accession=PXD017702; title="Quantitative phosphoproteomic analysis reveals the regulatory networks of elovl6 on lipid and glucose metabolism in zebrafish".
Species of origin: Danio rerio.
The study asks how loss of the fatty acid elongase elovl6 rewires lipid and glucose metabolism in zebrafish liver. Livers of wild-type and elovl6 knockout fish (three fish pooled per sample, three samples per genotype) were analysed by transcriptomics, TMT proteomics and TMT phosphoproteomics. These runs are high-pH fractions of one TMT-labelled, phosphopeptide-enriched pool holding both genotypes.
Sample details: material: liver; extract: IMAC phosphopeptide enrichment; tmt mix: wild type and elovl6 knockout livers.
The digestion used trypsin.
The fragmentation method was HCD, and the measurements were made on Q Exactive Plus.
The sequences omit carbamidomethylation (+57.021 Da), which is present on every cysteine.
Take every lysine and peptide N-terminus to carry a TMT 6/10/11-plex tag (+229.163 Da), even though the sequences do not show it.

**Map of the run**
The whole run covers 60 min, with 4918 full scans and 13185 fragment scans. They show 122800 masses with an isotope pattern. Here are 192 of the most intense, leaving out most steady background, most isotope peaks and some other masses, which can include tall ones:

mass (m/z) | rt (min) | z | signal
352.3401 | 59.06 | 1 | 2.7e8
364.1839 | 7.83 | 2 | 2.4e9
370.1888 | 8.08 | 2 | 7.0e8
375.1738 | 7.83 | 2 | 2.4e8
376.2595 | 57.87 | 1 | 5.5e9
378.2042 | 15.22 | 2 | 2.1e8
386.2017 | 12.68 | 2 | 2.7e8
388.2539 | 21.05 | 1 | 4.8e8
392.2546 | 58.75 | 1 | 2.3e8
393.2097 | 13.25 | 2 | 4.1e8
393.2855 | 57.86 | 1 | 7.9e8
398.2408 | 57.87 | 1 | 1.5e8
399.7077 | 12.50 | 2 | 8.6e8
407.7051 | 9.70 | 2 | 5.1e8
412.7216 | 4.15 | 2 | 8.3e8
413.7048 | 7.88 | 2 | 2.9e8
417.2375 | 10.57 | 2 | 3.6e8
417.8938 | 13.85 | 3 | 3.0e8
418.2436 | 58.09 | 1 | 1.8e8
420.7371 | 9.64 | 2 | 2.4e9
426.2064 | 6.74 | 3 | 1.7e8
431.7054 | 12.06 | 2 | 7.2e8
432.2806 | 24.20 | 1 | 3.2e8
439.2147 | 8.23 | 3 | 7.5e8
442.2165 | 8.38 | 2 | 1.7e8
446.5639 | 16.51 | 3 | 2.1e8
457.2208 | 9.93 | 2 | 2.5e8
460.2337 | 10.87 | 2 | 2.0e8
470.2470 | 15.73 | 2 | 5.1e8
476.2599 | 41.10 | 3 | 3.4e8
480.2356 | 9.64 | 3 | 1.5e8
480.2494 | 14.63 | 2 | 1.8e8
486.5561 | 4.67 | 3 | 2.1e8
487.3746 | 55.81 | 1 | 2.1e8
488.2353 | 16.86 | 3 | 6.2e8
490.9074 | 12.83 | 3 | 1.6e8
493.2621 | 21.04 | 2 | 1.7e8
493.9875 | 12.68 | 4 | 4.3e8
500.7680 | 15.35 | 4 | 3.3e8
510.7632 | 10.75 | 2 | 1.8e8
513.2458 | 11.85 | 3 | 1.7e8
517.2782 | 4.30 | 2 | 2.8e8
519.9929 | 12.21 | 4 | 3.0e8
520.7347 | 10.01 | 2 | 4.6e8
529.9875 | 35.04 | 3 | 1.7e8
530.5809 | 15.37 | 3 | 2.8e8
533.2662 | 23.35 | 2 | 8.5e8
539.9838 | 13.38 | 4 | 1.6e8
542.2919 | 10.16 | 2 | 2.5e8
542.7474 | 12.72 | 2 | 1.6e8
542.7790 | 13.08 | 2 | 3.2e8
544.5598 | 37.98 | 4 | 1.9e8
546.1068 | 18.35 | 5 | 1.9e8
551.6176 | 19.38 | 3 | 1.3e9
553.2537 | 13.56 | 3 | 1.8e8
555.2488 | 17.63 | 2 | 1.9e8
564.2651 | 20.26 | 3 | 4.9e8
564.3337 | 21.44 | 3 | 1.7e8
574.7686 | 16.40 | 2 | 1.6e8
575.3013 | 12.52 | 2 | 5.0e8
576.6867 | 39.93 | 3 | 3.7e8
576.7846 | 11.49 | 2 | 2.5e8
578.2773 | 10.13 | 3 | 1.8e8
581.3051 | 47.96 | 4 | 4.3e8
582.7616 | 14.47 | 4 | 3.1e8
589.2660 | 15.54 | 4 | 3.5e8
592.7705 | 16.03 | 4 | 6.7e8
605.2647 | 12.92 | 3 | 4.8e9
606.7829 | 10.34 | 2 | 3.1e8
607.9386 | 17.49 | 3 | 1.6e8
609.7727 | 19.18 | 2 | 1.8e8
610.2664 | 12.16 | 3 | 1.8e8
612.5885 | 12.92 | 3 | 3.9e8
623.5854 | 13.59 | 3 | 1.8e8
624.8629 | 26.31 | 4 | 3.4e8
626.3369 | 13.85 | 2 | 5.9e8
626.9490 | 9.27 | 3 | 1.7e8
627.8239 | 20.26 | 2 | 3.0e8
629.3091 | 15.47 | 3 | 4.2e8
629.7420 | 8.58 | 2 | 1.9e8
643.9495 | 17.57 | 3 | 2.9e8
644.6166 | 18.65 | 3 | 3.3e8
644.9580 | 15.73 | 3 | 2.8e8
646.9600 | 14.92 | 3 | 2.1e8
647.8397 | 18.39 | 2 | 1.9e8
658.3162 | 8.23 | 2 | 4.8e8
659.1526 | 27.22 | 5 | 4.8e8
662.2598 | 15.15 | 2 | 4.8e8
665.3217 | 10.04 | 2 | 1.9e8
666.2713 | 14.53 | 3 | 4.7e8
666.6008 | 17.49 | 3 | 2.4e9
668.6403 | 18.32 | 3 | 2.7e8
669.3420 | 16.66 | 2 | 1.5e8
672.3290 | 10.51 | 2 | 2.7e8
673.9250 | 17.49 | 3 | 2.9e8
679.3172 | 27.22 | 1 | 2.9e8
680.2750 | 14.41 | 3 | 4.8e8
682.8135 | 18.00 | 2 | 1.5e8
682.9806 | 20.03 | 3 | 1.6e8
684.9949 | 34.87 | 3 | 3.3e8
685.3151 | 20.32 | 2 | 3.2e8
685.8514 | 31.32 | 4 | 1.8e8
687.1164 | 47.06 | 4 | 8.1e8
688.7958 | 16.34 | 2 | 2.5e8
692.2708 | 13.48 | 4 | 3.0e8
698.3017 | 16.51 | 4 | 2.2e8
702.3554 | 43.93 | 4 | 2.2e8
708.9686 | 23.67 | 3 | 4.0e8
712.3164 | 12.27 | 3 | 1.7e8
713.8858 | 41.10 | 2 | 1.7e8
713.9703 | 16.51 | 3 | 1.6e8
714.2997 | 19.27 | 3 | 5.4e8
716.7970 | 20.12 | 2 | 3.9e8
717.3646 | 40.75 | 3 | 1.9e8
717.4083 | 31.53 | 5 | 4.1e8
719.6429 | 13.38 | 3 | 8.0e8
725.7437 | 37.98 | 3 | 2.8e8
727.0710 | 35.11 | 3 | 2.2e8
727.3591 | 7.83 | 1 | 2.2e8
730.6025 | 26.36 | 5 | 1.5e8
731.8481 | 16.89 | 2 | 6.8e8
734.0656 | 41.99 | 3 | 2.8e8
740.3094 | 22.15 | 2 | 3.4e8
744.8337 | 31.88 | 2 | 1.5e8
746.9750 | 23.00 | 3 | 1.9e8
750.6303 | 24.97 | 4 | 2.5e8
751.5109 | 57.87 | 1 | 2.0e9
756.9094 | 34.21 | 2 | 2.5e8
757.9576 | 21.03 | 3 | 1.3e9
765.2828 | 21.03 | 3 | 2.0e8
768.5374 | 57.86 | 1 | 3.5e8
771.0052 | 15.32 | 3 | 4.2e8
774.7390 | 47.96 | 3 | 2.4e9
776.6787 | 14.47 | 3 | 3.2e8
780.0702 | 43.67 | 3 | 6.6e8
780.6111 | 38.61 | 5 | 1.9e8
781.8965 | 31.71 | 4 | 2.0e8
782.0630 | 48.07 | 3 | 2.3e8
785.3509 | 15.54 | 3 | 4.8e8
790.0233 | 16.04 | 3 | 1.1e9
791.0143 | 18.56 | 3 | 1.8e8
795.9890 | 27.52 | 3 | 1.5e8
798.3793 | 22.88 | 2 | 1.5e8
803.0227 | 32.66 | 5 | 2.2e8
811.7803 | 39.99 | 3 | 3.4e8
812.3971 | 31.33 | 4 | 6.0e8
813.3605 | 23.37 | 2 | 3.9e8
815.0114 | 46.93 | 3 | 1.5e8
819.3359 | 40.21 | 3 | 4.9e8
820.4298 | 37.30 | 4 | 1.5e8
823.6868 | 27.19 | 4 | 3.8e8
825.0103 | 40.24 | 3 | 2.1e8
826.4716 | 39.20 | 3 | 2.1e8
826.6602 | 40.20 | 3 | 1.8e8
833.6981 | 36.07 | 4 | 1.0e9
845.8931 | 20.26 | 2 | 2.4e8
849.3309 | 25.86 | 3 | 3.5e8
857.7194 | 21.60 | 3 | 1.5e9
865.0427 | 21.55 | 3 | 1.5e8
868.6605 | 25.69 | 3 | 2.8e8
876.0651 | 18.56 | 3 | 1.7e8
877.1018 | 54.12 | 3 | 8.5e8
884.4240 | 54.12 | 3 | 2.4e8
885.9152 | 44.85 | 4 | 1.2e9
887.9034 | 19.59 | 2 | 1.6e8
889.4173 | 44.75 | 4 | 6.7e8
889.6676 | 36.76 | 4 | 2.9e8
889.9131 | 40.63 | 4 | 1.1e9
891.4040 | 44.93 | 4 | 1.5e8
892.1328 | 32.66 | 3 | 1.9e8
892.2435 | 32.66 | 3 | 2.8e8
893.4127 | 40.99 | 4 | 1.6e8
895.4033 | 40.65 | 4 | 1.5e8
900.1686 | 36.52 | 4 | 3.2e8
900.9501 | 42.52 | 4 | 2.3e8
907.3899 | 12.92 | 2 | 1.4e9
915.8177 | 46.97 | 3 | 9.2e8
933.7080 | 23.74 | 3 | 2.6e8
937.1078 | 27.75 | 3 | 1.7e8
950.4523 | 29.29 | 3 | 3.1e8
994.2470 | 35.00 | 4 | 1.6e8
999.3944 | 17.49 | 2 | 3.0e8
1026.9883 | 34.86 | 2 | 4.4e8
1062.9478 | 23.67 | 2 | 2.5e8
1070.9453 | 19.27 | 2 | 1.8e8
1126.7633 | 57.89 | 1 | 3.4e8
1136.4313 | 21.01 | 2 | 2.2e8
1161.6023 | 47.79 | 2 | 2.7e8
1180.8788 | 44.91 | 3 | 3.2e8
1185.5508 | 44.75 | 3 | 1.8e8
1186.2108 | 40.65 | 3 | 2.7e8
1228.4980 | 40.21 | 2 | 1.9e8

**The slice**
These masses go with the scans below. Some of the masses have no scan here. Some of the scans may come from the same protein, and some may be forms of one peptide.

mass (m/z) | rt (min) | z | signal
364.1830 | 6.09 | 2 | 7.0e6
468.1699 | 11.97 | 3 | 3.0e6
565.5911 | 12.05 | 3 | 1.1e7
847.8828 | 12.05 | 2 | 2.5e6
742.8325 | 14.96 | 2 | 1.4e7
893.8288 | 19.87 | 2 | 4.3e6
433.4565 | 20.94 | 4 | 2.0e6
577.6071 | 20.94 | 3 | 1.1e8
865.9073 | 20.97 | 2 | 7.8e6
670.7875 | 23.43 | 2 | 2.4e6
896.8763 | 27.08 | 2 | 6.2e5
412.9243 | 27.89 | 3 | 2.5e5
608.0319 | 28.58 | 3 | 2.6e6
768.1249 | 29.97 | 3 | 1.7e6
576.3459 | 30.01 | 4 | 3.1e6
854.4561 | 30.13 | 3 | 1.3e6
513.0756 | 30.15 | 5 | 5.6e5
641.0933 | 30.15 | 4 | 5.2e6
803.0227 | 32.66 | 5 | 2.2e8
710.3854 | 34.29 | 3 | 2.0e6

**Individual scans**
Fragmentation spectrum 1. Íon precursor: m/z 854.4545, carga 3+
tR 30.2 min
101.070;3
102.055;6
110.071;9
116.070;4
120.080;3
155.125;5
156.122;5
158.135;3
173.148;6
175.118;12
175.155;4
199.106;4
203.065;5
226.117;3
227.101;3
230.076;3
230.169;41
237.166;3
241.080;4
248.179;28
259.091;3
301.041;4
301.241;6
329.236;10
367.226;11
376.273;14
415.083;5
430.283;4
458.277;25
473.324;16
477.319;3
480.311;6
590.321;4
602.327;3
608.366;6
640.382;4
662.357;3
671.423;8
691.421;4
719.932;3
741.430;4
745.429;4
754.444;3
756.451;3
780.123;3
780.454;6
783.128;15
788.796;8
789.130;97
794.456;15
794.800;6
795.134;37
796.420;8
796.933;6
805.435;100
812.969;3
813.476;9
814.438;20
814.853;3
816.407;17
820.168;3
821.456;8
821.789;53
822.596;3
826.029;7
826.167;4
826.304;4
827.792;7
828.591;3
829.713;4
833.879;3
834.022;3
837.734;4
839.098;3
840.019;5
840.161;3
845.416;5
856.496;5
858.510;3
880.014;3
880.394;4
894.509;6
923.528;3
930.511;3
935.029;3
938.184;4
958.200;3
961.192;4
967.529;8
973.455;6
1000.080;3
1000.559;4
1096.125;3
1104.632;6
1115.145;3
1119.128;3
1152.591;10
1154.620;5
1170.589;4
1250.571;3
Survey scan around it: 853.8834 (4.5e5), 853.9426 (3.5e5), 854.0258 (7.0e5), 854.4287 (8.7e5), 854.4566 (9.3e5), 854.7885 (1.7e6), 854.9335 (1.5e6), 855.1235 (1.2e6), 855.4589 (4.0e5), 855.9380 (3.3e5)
Suggested sequence: HIQHLGS[Phospho]TKS[Phospho]LTYTK (strong); alternatively HIQHLGST[Phospho]KS[Phospho]LTYTK (very weak)
Too few site-determining ions to place the modification firmly.
From: Tensin-2 isoform X1 (tns2a, A0A8M9PL00)
Peak assignments for the first candidate: 376.27 is y1; 477.32 is y2; 640.38 is y3; 741.43 is y4; 367.23 is b1; 480.31 is b2; 608.37 is b3; 745.43 is b4; 858.51 is b5; 923.53 is y6-H3PO4; 691.42 is y8-H3PO4²⁺; 805.44 is b10-H3PO4²⁺; 845.42 is b10-H2O²⁺; 821.79 is p-H3PO4³⁺; 101.07 is Q immonium; 110.07 is H immonium; 230.17 is whole tag

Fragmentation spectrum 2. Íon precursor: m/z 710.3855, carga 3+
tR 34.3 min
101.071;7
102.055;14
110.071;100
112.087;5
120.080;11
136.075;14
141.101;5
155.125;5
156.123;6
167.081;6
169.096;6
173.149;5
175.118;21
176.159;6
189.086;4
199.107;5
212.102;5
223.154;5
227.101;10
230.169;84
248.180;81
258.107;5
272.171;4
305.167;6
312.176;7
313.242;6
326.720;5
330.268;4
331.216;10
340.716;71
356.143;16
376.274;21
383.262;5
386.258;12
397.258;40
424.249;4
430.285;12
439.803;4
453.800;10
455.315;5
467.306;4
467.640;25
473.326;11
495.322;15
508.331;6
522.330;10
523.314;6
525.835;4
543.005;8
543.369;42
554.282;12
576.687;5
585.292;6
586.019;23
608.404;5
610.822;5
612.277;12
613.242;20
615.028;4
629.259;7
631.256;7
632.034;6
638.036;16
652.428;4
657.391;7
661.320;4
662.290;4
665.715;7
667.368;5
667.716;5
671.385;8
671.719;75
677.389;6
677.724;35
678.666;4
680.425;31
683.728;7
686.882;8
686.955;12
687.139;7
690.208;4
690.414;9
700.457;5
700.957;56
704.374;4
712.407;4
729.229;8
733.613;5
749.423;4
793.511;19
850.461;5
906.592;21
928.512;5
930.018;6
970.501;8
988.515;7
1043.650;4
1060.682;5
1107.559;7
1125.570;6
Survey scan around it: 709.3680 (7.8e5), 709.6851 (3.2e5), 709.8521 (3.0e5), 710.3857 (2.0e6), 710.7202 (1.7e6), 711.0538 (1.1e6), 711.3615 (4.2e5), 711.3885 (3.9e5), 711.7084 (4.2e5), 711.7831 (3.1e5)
Suggested sequence: TVLHLIHKPEESS[Phospho]T (weak); alternatively TVLHLIHKPEES[Phospho]ST (weak); alternatively TVLHLIHKPEESST[Phospho] (very weak)
Too few site-determining ions to place the modification firmly.
From: Uncharacterized protein si:ch211-241b2.5 isoform X1 (si:ch211-241b2.5, A0AB32TBY4)
Peak assignments for the first candidate: 729.23 is y6; 612.28 is y8²⁺; 331.22 is b1; 430.29 is b2; 543.37 is b3; 680.43 is b4; 340.72 is b4²⁺; 793.51 is b5; 397.26 is b5²⁺; 906.59 is b6; 453.80 is b6²⁺; 1043.65 is b7; 522.33 is b7²⁺; 700.96 is b8²⁺; 102.06 is y1-H2O; 189.09 is y2-H3PO4; 631.26 is y6-H3PO4; 988.52 is y7-H3PO4; 1125.57 is y8-H3PO4; 652.43 is a4; 677.72 is p-H3PO4³⁺; 704.37 is p-H2O³⁺; 356.14 is internal-PEE; 608.40 is internal-IHK; 110.07 is H immonium; 230.17 is whole tag

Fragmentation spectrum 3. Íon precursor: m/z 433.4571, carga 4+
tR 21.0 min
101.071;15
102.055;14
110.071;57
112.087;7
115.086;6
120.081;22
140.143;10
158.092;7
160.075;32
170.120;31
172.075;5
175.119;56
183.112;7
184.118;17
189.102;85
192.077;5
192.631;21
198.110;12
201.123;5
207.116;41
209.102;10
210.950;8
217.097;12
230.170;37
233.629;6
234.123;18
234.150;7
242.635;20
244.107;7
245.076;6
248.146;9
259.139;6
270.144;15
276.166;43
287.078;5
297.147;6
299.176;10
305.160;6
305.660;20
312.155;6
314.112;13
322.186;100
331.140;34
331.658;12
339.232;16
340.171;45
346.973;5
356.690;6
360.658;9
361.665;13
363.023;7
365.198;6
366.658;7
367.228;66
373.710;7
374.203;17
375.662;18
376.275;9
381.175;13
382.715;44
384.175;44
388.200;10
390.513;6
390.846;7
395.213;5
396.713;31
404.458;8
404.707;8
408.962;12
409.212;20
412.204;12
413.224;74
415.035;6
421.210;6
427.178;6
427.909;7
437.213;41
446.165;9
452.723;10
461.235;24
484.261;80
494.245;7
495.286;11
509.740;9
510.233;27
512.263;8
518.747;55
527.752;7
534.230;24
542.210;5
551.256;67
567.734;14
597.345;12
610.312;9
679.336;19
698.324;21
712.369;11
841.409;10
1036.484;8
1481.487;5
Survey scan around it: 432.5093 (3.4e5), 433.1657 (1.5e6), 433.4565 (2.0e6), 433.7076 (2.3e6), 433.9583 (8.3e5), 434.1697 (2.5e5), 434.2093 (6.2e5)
Suggested sequence: HQDS[Phospho]LEDIAHTR (very strong)
From: Tensin-2 isoform X1 (tns2a, A0A8M9PL00)
Peak assignments: 175.12 is y1; 276.17 is y2; 413.22 is y3; 207.12 is y3²⁺; 484.26 is y4; 242.64 is y4²⁺; 597.35 is y5; 299.18 is y5²⁺; 712.37 is y6; 356.69 is y6²⁺; 841.41 is y7; 421.21 is y7²⁺; 367.23 is b1; 184.12 is b1²⁺; 495.29 is b2; 248.15 is b2²⁺; 610.31 is b3; 305.66 is b3²⁺; 567.73 is b7²⁺; 158.09 is y1-NH3; 259.14 is y2-NH3; 395.21 is y3-H2O; 198.11 is y3-H2O²⁺; 233.63 is y4-H2O²⁺; 234.12 is y4-NH3²⁺; 412.20 is y7-H2O²⁺; 512.26 is y9-H3PO4²⁺; 297.15 is b3-NH3²⁺; 679.34 is b4-H3PO4; 340.17 is b4-H3PO4²⁺; 396.71 is b5-H3PO4²⁺; 461.24 is b6-H3PO4²⁺; 1036.48 is b7-H3PO4; 518.75 is b7-H3PO4²⁺; 339.23 is a1; 408.96 is p-H3PO4⁴⁺; 209.10 is internal-AH; 245.08 is internal-ED; 322.19 is internal-IAH; 437.21 is internal-DIAH; 101.07 is Q immonium; 102.06 is E immonium; 110.07 is H immonium; 112.09 is R-NH3 immonium; 230.17 is whole tag; 409.21 is p-H3PO4⁴⁺ iso1

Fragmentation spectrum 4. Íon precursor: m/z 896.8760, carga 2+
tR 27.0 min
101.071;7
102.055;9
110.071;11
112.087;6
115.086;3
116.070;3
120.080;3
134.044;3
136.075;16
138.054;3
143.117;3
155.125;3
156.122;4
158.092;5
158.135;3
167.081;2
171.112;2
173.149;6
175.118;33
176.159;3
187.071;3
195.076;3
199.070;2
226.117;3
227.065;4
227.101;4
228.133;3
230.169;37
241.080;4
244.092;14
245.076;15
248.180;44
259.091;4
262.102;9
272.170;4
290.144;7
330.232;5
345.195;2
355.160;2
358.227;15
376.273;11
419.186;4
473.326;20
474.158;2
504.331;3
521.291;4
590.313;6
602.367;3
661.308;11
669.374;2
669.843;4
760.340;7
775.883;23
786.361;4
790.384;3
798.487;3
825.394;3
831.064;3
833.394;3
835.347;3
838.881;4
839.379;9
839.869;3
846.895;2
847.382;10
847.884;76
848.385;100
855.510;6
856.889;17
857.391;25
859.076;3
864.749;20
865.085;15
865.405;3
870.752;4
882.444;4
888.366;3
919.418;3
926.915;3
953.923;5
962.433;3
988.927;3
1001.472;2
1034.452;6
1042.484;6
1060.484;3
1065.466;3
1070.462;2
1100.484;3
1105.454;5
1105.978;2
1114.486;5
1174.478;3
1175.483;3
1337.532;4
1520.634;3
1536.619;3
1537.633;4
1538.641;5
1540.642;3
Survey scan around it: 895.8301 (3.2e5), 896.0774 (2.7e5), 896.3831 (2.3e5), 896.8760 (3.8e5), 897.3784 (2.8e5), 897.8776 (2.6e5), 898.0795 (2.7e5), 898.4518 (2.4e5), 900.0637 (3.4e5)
Suggested sequence: QYS[Phospho]AEEDLEEDR (very strong)
From: Presenilin-2 (psen2, Q90ZE4)
Peak assignments: 175.12 is y1; 290.14 is y2; 419.19 is y3; 661.31 is y5; 1105.45 is y9; 358.23 is b1; 521.29 is b2; 888.37 is b5; 158.09 is y1-NH3; 1174.48 is y10-H3PO4; 1337.53 is y11-H3PO4; 590.31 is b3-H3PO4; 790.38 is b5-H3PO4; 1034.45 is b7-H3PO4; 330.23 is a1; 847.88 is p-H3PO4²⁺; 101.07 is Q immonium; 102.06 is E immonium; 112.09 is R-NH3 immonium; 136.08 is Y immonium; 230.17 is whole tag; 848.39 is p-H3PO4²⁺ iso1; 1175.48 is y10-H3PO4 iso1

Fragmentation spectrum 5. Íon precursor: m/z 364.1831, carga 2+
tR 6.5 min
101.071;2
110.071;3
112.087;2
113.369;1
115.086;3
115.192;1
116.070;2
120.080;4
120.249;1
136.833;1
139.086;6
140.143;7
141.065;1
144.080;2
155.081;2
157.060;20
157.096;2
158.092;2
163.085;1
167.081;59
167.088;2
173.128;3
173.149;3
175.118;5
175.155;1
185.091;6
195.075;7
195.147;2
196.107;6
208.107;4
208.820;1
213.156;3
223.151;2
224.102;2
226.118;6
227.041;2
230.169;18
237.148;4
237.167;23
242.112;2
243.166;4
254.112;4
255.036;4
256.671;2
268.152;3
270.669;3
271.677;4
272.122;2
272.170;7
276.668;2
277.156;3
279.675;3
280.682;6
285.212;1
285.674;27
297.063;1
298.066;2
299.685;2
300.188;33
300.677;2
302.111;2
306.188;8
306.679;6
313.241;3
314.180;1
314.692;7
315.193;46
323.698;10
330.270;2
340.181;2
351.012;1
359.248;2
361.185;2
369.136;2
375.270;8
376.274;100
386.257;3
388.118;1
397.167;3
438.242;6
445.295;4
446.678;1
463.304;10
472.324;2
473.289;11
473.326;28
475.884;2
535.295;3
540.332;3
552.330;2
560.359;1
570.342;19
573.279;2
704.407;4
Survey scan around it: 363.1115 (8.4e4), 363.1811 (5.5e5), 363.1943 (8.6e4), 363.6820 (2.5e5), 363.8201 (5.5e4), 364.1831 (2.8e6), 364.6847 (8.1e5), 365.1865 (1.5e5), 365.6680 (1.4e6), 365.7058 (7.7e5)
Suggested sequence: no reliable match

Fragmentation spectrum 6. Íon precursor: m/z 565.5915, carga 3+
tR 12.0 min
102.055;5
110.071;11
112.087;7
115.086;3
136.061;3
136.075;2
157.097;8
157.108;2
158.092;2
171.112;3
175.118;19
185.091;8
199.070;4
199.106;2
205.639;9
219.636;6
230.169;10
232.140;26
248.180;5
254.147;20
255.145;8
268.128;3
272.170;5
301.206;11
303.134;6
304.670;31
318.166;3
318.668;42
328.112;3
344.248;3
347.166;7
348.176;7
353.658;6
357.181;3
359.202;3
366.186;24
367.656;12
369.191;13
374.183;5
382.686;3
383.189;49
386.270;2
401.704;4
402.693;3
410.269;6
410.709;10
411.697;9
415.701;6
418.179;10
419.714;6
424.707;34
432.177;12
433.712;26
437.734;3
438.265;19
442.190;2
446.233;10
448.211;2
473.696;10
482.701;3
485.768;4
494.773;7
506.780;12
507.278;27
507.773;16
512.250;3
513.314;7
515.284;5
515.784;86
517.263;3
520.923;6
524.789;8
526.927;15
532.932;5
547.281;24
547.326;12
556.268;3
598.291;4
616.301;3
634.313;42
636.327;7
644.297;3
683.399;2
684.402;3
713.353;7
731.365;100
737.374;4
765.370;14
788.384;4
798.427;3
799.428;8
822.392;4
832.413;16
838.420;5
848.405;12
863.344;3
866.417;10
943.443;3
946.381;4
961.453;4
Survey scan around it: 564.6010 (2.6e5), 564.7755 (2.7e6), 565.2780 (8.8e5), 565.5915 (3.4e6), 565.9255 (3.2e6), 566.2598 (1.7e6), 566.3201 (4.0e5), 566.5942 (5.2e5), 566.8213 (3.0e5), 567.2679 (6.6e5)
Suggested sequence: AHS[Phospho]EETPSTSSPR (very strong)
From: NEDD4-like E3 ubiquitin-protein ligase WWP2 isoform X1 (wwp2, A0AC58IVJ7)
Peak assignments: 175.12 is y1; 272.17 is y2; 359.20 is y3; 446.23 is y4; 547.28 is y5; 634.31 is y6; 731.37 is y7; 366.19 is y7²⁺; 832.41 is y8; 961.45 is y9; 301.21 is b1; 438.27 is b2; 219.64 is b2²⁺; 303.13 is b3²⁺; 367.66 is b4²⁺; 863.34 is b5; 432.18 is b5²⁺; 482.70 is b6²⁺; 157.11 is y1-H2O; 158.09 is y1-NH3; 255.15 is y2-NH3; 616.30 is y6-H2O; 713.35 is y7-H2O; 357.18 is y7-H2O²⁺; 943.44 is y9-H2O; 254.15 is b3-H3PO4²⁺; 636.33 is b4-H3PO4; 318.67 is b4-H3PO4²⁺; 765.37 is b5-H3PO4; 383.19 is b5-H3PO4²⁺; 866.42 is b6-H3PO4; 946.38 is b6-H2O; 433.71 is b6-H3PO4²⁺; 473.70 is b6-H2O²⁺; 410.27 is a2; 532.93 is p-H3PO4³⁺; 157.10 is internal-PS-CO; 171.11 is internal-TP-CO; 185.09 is internal-PS; 199.11 is internal-TP; 102.06 is E immonium; 110.07 is H immonium; 112.09 is R-NH3 immonium; 230.17 is whole tag

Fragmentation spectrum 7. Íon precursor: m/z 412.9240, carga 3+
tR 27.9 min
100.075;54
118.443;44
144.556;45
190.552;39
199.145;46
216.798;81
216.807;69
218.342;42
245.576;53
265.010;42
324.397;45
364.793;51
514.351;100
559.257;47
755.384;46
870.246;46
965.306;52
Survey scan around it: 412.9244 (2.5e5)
Suggested sequence: no confident match

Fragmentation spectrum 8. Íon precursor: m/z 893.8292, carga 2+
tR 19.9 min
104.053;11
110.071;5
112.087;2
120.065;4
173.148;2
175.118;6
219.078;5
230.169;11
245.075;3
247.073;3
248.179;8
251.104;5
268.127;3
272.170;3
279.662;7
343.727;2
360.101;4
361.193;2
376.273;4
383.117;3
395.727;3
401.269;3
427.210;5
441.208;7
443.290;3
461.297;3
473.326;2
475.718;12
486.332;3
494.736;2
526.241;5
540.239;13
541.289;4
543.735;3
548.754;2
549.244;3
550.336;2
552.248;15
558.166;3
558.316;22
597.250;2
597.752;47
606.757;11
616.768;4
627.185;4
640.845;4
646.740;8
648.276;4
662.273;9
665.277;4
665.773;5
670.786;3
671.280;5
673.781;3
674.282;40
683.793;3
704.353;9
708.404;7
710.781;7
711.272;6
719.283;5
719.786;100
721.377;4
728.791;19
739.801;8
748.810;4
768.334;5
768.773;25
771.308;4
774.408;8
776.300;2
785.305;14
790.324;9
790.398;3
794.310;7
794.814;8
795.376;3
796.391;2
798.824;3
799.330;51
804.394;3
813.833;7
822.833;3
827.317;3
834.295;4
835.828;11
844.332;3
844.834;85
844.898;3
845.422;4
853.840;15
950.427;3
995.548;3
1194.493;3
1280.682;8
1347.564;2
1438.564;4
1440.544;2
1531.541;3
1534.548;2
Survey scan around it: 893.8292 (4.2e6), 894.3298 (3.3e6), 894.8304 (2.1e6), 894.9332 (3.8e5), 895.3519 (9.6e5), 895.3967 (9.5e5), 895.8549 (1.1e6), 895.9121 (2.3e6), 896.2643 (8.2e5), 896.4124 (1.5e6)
Suggested sequence: GRDYCS[Phospho]EDEDMT (very strong)
From: Uncharacterized protein LOC406337 isoform 1 (wu:fd60c05, Q6AZ99)
Peak assignments: 120.07 is y1; 251.10 is y2; 443.29 is b2; 558.32 is b3; 721.38 is b4; 646.74 is b8²⁺; 768.77 is b10²⁺; 834.30 is b11²⁺; 541.29 is b3-NH3; 704.35 is b4-NH3; 950.43 is b6-H3PO4; 475.72 is b6-H3PO4²⁺; 540.24 is b7-H3PO4²⁺; 1194.49 is b8-H3PO4; 597.75 is b8-H3PO4²⁺; 662.27 is b9-H3PO4²⁺; 1438.56 is b10-H3PO4; 719.79 is b10-H3PO4²⁺; 785.31 is b11-H3PO4²⁺; 844.83 is p-H3PO4²⁺; 219.08 is internal-DM-CO; 245.08 is internal-ED; 247.07 is internal-DM; 360.10 is internal-DED; 104.05 is M immonium; 112.09 is R-NH3 immonium; 230.17 is whole tag

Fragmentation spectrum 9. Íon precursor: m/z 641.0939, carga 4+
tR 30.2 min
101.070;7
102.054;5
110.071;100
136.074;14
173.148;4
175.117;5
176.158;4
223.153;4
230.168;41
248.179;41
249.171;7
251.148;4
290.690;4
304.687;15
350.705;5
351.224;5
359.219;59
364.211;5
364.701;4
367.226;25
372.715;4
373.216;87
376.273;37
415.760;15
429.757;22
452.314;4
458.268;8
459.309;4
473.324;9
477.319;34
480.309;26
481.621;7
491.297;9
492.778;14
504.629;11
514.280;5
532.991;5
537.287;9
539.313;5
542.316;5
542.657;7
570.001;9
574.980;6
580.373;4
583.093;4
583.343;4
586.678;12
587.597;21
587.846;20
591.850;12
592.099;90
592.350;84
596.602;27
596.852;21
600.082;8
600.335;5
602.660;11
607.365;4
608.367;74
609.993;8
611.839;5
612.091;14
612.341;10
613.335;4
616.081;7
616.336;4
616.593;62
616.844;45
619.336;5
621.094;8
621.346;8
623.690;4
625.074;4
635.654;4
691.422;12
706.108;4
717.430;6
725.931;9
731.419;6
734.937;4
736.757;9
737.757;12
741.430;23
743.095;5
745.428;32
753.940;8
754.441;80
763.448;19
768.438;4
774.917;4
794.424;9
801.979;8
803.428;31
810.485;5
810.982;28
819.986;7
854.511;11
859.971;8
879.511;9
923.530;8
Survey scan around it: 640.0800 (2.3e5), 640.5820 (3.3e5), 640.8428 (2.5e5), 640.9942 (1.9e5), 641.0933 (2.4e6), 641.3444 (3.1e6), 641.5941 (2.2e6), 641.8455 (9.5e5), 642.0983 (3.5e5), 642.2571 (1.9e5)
Same neutral mass as scan 1, at another charge and at about the same time. Shared peaks include that scan's b1, b2, b3, b4, y1, y2 and y4.
Suggested sequence: HIQHLGS[Phospho]TKS[Phospho]LTYTK (strong); alternatively HIQHLGS[Phospho]T[Phospho]KSLTYTK (very weak)
Too few site-determining ions to place the modification firmly.
From: Tensin-2 isoform X1 (tns2a, A0A8M9PL00)
Peak assignments for the first candidate: 376.27 is y1; 477.32 is y2; 741.43 is y4; 854.51 is y5; 367.23 is b1; 480.31 is b2; 608.37 is b3; 304.69 is b3²⁺; 745.43 is b4; 373.22 is b4²⁺; 429.76 is b5²⁺; 458.27 is b6²⁺; 514.28 is b9³⁺; 459.31 is y2-H2O; 923.53 is y6-H3PO4; 691.42 is y8-H3PO4²⁺; 774.92 is y9-H3PO4²⁺; 803.43 is y10-H3PO4²⁺; 859.97 is y11-H3PO4²⁺; 364.21 is b4-H2O²⁺; 364.70 is b4-NH3²⁺; 492.78 is b7-H3PO4²⁺; 452.31 is a2; 580.37 is a3; 717.43 is a4; 616.59 is p-H3PO4⁴⁺; 223.15 is internal-HL-CO; 251.15 is internal-HL; 101.07 is Q immonium; 110.07 is H immonium; 136.07 is Y immonium; 230.17 is whole tag; 616.84 is p-H3PO4⁴⁺ iso1

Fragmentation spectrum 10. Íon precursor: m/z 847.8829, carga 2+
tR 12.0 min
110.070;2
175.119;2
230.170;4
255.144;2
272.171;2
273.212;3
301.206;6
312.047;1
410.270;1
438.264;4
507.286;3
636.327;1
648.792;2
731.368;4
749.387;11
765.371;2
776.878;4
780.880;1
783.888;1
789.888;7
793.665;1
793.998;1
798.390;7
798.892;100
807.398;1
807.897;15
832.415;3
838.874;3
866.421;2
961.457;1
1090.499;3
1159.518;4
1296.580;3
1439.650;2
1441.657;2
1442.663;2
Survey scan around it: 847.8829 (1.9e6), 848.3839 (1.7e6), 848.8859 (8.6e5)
Same neutral mass as scan 6, at another charge and at about the same time. Recurring here: scan 6's b1, b2, y1, y2, y7, y8 and y9.
Suggested sequence: AHS[Phospho]EETPSTSSPR (very strong)
From: NEDD4-like E3 ubiquitin-protein ligase WWP2 isoform X1 (wwp2, A0AC58IVJ7)
Peak assignments: 175.12 is y1; 272.17 is y2; 731.37 is y7; 832.42 is y8; 961.46 is y9; 1090.50 is y10; 301.21 is b1; 438.26 is b2; 255.14 is y2-NH3; 1159.52 is y11-H3PO4; 1296.58 is y12-H3PO4; 648.79 is y12-H3PO4²⁺; 507.29 is b3-H3PO4; 636.33 is b4-H3PO4; 765.37 is b5-H3PO4; 866.42 is b6-H3PO4; 273.21 is a1; 410.27 is a2; 798.89 is p-H3PO4²⁺; 838.87 is p-H2O²⁺; 110.07 is H immonium; 230.17 is whole tag

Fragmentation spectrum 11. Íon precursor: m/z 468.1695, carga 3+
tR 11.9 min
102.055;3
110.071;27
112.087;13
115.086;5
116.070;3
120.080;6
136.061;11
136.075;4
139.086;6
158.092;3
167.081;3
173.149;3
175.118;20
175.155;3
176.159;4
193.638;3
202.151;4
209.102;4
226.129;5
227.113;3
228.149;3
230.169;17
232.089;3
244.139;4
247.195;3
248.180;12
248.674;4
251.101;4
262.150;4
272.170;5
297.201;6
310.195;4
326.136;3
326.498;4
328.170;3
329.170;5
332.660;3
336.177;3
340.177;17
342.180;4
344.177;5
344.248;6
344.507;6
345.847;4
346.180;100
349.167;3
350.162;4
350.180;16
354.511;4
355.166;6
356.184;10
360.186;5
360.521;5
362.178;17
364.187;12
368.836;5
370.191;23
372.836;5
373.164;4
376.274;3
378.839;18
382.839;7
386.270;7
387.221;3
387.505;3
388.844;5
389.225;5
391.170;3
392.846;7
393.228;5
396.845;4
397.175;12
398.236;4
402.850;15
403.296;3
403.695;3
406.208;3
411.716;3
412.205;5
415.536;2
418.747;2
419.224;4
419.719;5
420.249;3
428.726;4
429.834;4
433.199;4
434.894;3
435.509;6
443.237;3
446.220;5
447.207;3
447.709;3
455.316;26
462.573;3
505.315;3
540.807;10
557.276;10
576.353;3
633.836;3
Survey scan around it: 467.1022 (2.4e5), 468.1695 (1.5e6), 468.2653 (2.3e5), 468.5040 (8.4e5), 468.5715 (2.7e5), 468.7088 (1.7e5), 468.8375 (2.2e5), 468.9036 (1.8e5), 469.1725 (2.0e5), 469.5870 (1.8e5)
Suggested sequence: not identified

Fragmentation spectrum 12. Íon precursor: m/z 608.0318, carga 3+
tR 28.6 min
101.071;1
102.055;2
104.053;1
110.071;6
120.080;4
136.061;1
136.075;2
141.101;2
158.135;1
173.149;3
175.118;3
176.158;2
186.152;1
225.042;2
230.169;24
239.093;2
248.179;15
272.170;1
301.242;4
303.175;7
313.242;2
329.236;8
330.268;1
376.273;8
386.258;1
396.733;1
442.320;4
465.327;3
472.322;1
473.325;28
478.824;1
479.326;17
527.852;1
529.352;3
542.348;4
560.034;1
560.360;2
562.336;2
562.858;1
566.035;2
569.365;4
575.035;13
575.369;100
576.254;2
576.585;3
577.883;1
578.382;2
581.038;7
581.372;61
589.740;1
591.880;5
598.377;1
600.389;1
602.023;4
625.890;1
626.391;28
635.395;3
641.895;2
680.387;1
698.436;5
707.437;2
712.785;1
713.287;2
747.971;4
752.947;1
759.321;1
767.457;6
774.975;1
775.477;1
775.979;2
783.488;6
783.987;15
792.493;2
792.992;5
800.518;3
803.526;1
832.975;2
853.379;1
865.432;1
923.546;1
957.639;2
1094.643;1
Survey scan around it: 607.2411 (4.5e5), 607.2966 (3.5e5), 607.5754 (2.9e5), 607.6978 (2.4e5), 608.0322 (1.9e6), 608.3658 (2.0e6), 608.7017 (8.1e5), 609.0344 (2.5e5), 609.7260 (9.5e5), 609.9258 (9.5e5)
Suggested sequence: VLSAKPQS[Phospho]PK (very strong)
From: NEDD4-like E3 ubiquitin-protein ligase WWP2 isoform X1 (wwp2, A0AC58IVJ7)
Peak assignments: 376.27 is y1; 473.33 is y2; 865.43 is y5; 329.24 is b1; 442.32 is b2; 529.35 is b3; 600.39 is b4; 957.64 is b5; 479.33 is b5²⁺; 527.85 is b6²⁺; 591.88 is b7²⁺; 542.35 is y3-H3PO4; 767.46 is y5-H3PO4; 562.86 is y6-H3PO4²⁺; 598.38 is y7-H3PO4²⁺; 641.90 is y8-H3PO4²⁺; 698.44 is y9-H3PO4²⁺; 626.39 is b8-H3PO4²⁺; 301.24 is a1; 575.37 is p-H3PO4³⁺; 602.02 is p-H2O³⁺; 101.07 is Q immonium; 230.17 is whole tag

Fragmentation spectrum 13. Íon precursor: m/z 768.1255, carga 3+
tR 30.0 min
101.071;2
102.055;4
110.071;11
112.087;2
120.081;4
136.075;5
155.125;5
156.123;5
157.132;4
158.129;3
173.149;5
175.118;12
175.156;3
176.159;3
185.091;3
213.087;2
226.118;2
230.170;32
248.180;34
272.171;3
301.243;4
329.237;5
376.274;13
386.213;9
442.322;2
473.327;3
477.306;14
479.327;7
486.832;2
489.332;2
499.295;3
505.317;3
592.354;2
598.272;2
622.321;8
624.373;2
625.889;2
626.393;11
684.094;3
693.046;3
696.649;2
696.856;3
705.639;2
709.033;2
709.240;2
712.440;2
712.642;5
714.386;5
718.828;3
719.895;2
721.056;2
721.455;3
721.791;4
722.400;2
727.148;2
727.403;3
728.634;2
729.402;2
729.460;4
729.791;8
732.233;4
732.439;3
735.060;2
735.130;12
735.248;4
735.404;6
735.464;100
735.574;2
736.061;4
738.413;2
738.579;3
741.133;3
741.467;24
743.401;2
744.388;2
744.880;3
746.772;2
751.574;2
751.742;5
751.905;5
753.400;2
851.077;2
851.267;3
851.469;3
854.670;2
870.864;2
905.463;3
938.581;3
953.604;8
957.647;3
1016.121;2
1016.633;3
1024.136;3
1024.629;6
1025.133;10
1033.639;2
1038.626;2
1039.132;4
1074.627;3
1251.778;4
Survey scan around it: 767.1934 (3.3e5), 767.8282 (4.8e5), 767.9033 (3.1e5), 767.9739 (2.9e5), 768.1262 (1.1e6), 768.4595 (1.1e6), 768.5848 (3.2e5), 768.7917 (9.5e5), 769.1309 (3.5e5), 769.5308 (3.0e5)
Compared with scan 12, this peptide measures about 480.28 Da heavier. Shared peaks include that scan's b1, b2, b5 and b5²⁺. Shifted by that mass: that scan's y2 to 953.60 (y6 here).
Suggested sequence: VLSAKPQS[Phospho]PKLPNR (very strong)
From: NEDD4-like E3 ubiquitin-protein ligase WWP2 isoform X1 (wwp2, A0AC58IVJ7)
Peak assignments: 175.12 is y1; 386.21 is y3; 499.30 is y4; 953.60 is y6; 477.31 is y6²⁺; 329.24 is b1; 442.32 is b2; 957.65 is b5; 479.33 is b5²⁺; 624.37 is y9-H3PO4²⁺; 938.58 is y13-H3PO4²⁺; 1251.78 is b8-H3PO4; 626.39 is b8-H3PO4²⁺; 301.24 is a1; 735.46 is p-H3PO4³⁺; 101.07 is Q immonium; 112.09 is R-NH3 immonium; 230.17 is whole tag

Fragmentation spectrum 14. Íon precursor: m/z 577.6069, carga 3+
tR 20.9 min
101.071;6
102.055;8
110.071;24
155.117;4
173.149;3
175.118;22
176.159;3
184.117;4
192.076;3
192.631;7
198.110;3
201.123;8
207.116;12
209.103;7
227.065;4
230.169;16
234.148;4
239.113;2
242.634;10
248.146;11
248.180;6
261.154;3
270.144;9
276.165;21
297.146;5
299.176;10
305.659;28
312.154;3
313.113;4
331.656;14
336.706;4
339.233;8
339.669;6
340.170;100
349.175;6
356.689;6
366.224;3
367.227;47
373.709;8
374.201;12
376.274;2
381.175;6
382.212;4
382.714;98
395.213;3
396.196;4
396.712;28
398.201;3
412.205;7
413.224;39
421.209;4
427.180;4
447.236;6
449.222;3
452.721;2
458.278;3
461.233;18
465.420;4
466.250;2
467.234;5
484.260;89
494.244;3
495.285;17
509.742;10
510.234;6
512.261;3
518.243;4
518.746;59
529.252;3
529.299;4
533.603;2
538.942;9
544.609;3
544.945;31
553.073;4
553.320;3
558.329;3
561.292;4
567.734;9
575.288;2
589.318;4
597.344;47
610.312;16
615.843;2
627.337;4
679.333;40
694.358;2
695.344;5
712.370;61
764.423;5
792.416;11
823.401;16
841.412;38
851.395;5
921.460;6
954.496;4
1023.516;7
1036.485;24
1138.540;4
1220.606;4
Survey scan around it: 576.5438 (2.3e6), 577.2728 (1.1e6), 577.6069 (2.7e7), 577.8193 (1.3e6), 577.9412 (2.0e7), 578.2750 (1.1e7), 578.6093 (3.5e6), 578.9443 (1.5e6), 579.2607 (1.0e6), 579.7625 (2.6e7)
Same neutral mass as scan 3, in a different charge state and at about the same time. Recurring here: that scan's y4, y4²⁺, y5, y5²⁺, y6, y6²⁺, y7 and y7²⁺.
Suggested sequence: HQDS[Phospho]LEDIAHTR (very strong)
From: Tensin-2 isoform X1 (tns2a, A0A8M9PL00)
Peak assignments: 175.12 is y1; 276.17 is y2; 413.22 is y3; 207.12 is y3²⁺; 484.26 is y4; 242.63 is y4²⁺; 597.34 is y5; 299.18 is y5²⁺; 712.37 is y6; 356.69 is y6²⁺; 841.41 is y7; 421.21 is y7²⁺; 954.50 is y8; 367.23 is b1; 184.12 is b1²⁺; 495.29 is b2; 248.15 is b2²⁺; 610.31 is b3; 305.66 is b3²⁺; 567.73 is b7²⁺; 395.21 is y3-H2O; 396.20 is y3-NH3; 198.11 is y3-H2O²⁺; 466.25 is y4-H2O; 467.23 is y4-NH3; 694.36 is y6-H2O; 695.34 is y6-NH3; 823.40 is y7-H2O; 412.21 is y7-H2O²⁺; 1023.52 is y9-H3PO4; 512.26 is y9-H3PO4²⁺; 1138.54 is y10-H3PO4; 297.15 is b3-NH3²⁺; 679.33 is b4-H3PO4; 340.17 is b4-H3PO4²⁺; 792.42 is b5-H3PO4; 396.71 is b5-H3PO4²⁺; 921.46 is b6-H3PO4; 461.23 is b6-H3PO4²⁺; 1036.49 is b7-H3PO4; 518.75 is b7-H3PO4²⁺; 575.29 is b8-H3PO4²⁺; 1220.61 is b9-H3PO4; 339.23 is a1; 544.95 is p-H3PO4³⁺; 209.10 is internal-AH; 239.11 is internal-HT; 101.07 is Q immonium; 102.06 is E immonium; 110.07 is H immonium; 230.17 is whole tag

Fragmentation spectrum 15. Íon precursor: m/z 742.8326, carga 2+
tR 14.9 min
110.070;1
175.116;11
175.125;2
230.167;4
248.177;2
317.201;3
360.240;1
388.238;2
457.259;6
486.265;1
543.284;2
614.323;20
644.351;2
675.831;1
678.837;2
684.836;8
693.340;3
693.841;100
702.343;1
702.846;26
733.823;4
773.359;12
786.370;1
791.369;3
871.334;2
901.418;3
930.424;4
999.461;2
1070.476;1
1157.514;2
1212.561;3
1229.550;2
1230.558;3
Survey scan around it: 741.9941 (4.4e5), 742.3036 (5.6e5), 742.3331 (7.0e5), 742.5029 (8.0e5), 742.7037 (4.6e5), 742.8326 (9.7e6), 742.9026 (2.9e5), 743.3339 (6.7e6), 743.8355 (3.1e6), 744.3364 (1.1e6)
Suggested sequence: SAS[Phospho]GSGDAGPVDR (very strong)
From: Presenilin-2 (psen2, Q90ZE4)
Peak assignments: 175.12 is y1; 486.27 is y4; 543.28 is y5; 614.32 is y6; 786.37 is y8; 930.42 is y10; 317.20 is b1; 388.24 is b2; 871.33 is b7; 1070.48 is y12-H3PO4; 457.26 is b3-H3PO4; 773.36 is b7-H3PO4; 901.42 is b9-H3PO4; 1212.56 is b12-H3PO4; 360.24 is a2; 693.84 is p-H3PO4²⁺; 733.82 is p-H2O²⁺; 230.17 is whole tag

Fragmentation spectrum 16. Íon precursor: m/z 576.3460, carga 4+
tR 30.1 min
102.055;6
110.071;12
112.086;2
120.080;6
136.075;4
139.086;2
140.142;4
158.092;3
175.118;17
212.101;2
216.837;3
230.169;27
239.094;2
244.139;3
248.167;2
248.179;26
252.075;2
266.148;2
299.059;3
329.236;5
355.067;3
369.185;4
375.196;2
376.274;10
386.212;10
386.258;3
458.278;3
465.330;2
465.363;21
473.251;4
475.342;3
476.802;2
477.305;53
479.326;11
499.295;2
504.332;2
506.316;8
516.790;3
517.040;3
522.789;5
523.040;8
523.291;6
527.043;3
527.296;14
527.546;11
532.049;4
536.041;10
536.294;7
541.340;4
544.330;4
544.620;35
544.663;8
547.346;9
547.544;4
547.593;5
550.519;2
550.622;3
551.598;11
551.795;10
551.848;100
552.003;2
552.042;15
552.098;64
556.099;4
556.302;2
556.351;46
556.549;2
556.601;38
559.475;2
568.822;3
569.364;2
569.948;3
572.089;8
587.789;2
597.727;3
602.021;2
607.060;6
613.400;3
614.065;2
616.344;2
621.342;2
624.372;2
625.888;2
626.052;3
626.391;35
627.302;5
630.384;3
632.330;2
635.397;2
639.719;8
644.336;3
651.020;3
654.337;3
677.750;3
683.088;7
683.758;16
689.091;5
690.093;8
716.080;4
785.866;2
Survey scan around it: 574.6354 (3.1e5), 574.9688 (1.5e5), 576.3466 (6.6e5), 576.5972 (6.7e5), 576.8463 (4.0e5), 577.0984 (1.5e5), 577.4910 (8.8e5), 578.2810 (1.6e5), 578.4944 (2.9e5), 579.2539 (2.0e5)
The same neutral mass as scan 13, at another charge and at about the same time. The peaks in common include that scan's b1, b5²⁺, y1, y3, y4 and y6²⁺.
Suggested sequence: VLSAKPQS[Phospho]PKLPNR (strong)
From: NEDD4-like E3 ubiquitin-protein ligase WWP2 isoform X1 (wwp2, A0AC58IVJ7)
Peak assignments: 175.12 is y1; 386.21 is y3; 499.30 is y4; 477.31 is y6²⁺; 329.24 is b1; 479.33 is b5²⁺; 602.02 is b10³⁺; 639.72 is b11³⁺; 158.09 is y1-NH3; 369.19 is y3-NH3; 551.80 is y7-H2O²⁺; 624.37 is y9-H3PO4²⁺; 626.39 is b8-H3PO4²⁺; 551.85 is p-H3PO4⁴⁺; 572.09 is p-NH3⁴⁺; 112.09 is R-NH3 immonium; 230.17 is whole tag; 552.10 is p-H3PO4⁴⁺ iso1

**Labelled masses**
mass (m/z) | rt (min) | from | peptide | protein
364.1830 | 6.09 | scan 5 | unassigned | -
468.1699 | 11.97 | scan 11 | unassigned | -
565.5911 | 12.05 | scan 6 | AHS[Phospho]EETPSTSSPR | wwp2
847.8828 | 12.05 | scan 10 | AHS[Phospho]EETPSTSSPR | wwp2
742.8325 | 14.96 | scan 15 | SAS[Phospho]GSGDAGPVDR | psen2
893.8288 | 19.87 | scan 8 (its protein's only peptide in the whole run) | GRDYCS[Phospho]EDEDMT | wu:fd60c05 (rests on one peptide)
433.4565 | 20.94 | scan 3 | HQDS[Phospho]LEDIAHTR | tns2a
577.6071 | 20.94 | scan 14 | HQDS[Phospho]LEDIAHTR | tns2a
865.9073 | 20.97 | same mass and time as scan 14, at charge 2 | HQDS[Phospho]LEDIAHTR | tns2a
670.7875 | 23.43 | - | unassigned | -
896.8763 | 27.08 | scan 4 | QYS[Phospho]AEEDLEEDR | psen2
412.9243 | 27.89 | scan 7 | unassigned | -
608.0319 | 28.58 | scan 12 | VLSAKPQS[Phospho]PK | wwp2
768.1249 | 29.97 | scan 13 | VLSAKPQS[Phospho]PKLPNR | wwp2
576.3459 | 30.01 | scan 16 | VLSAKPQS[Phospho]PKLPNR | wwp2
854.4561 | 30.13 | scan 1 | HIQHLGS[Phospho]TKS[Phospho]LTYTK (site uncertain) | tns2a
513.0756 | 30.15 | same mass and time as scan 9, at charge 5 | HIQHLGS[Phospho]TKS[Phospho]LTYTK (site uncertain) | tns2a
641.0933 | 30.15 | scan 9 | HIQHLGS[Phospho]TKS[Phospho]LTYTK (site uncertain) | tns2a
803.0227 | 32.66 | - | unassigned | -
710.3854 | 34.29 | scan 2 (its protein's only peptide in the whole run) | TVLHLIHKPEESS[Phospho]T (site uncertain) | si:ch211-241b2.5 (rests on one peptide)

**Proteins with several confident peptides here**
- Scans 1, 3, 9 and 14: 2 peptides of Tensin-2 isoform X1 (tns2a, A0A8M9PL00). These scans cover residues 108-122 and 480-491 of its 1616 residues.
- Scans 4 and 15: 2 peptides of Presenilin-2 (psen2, Q90ZE4). These scans cover residues 52-64 and 341-352 of its 441 residues.
- Scans 6, 10, 12, 13 and 16: 3 peptides of NEDD4-like E3 ubiquitin-protein ligase WWP2 isoform X1 (wwp2, A0AC58IVJ7). These scans cover residues 24-37 and 174-186 of its 867 residues.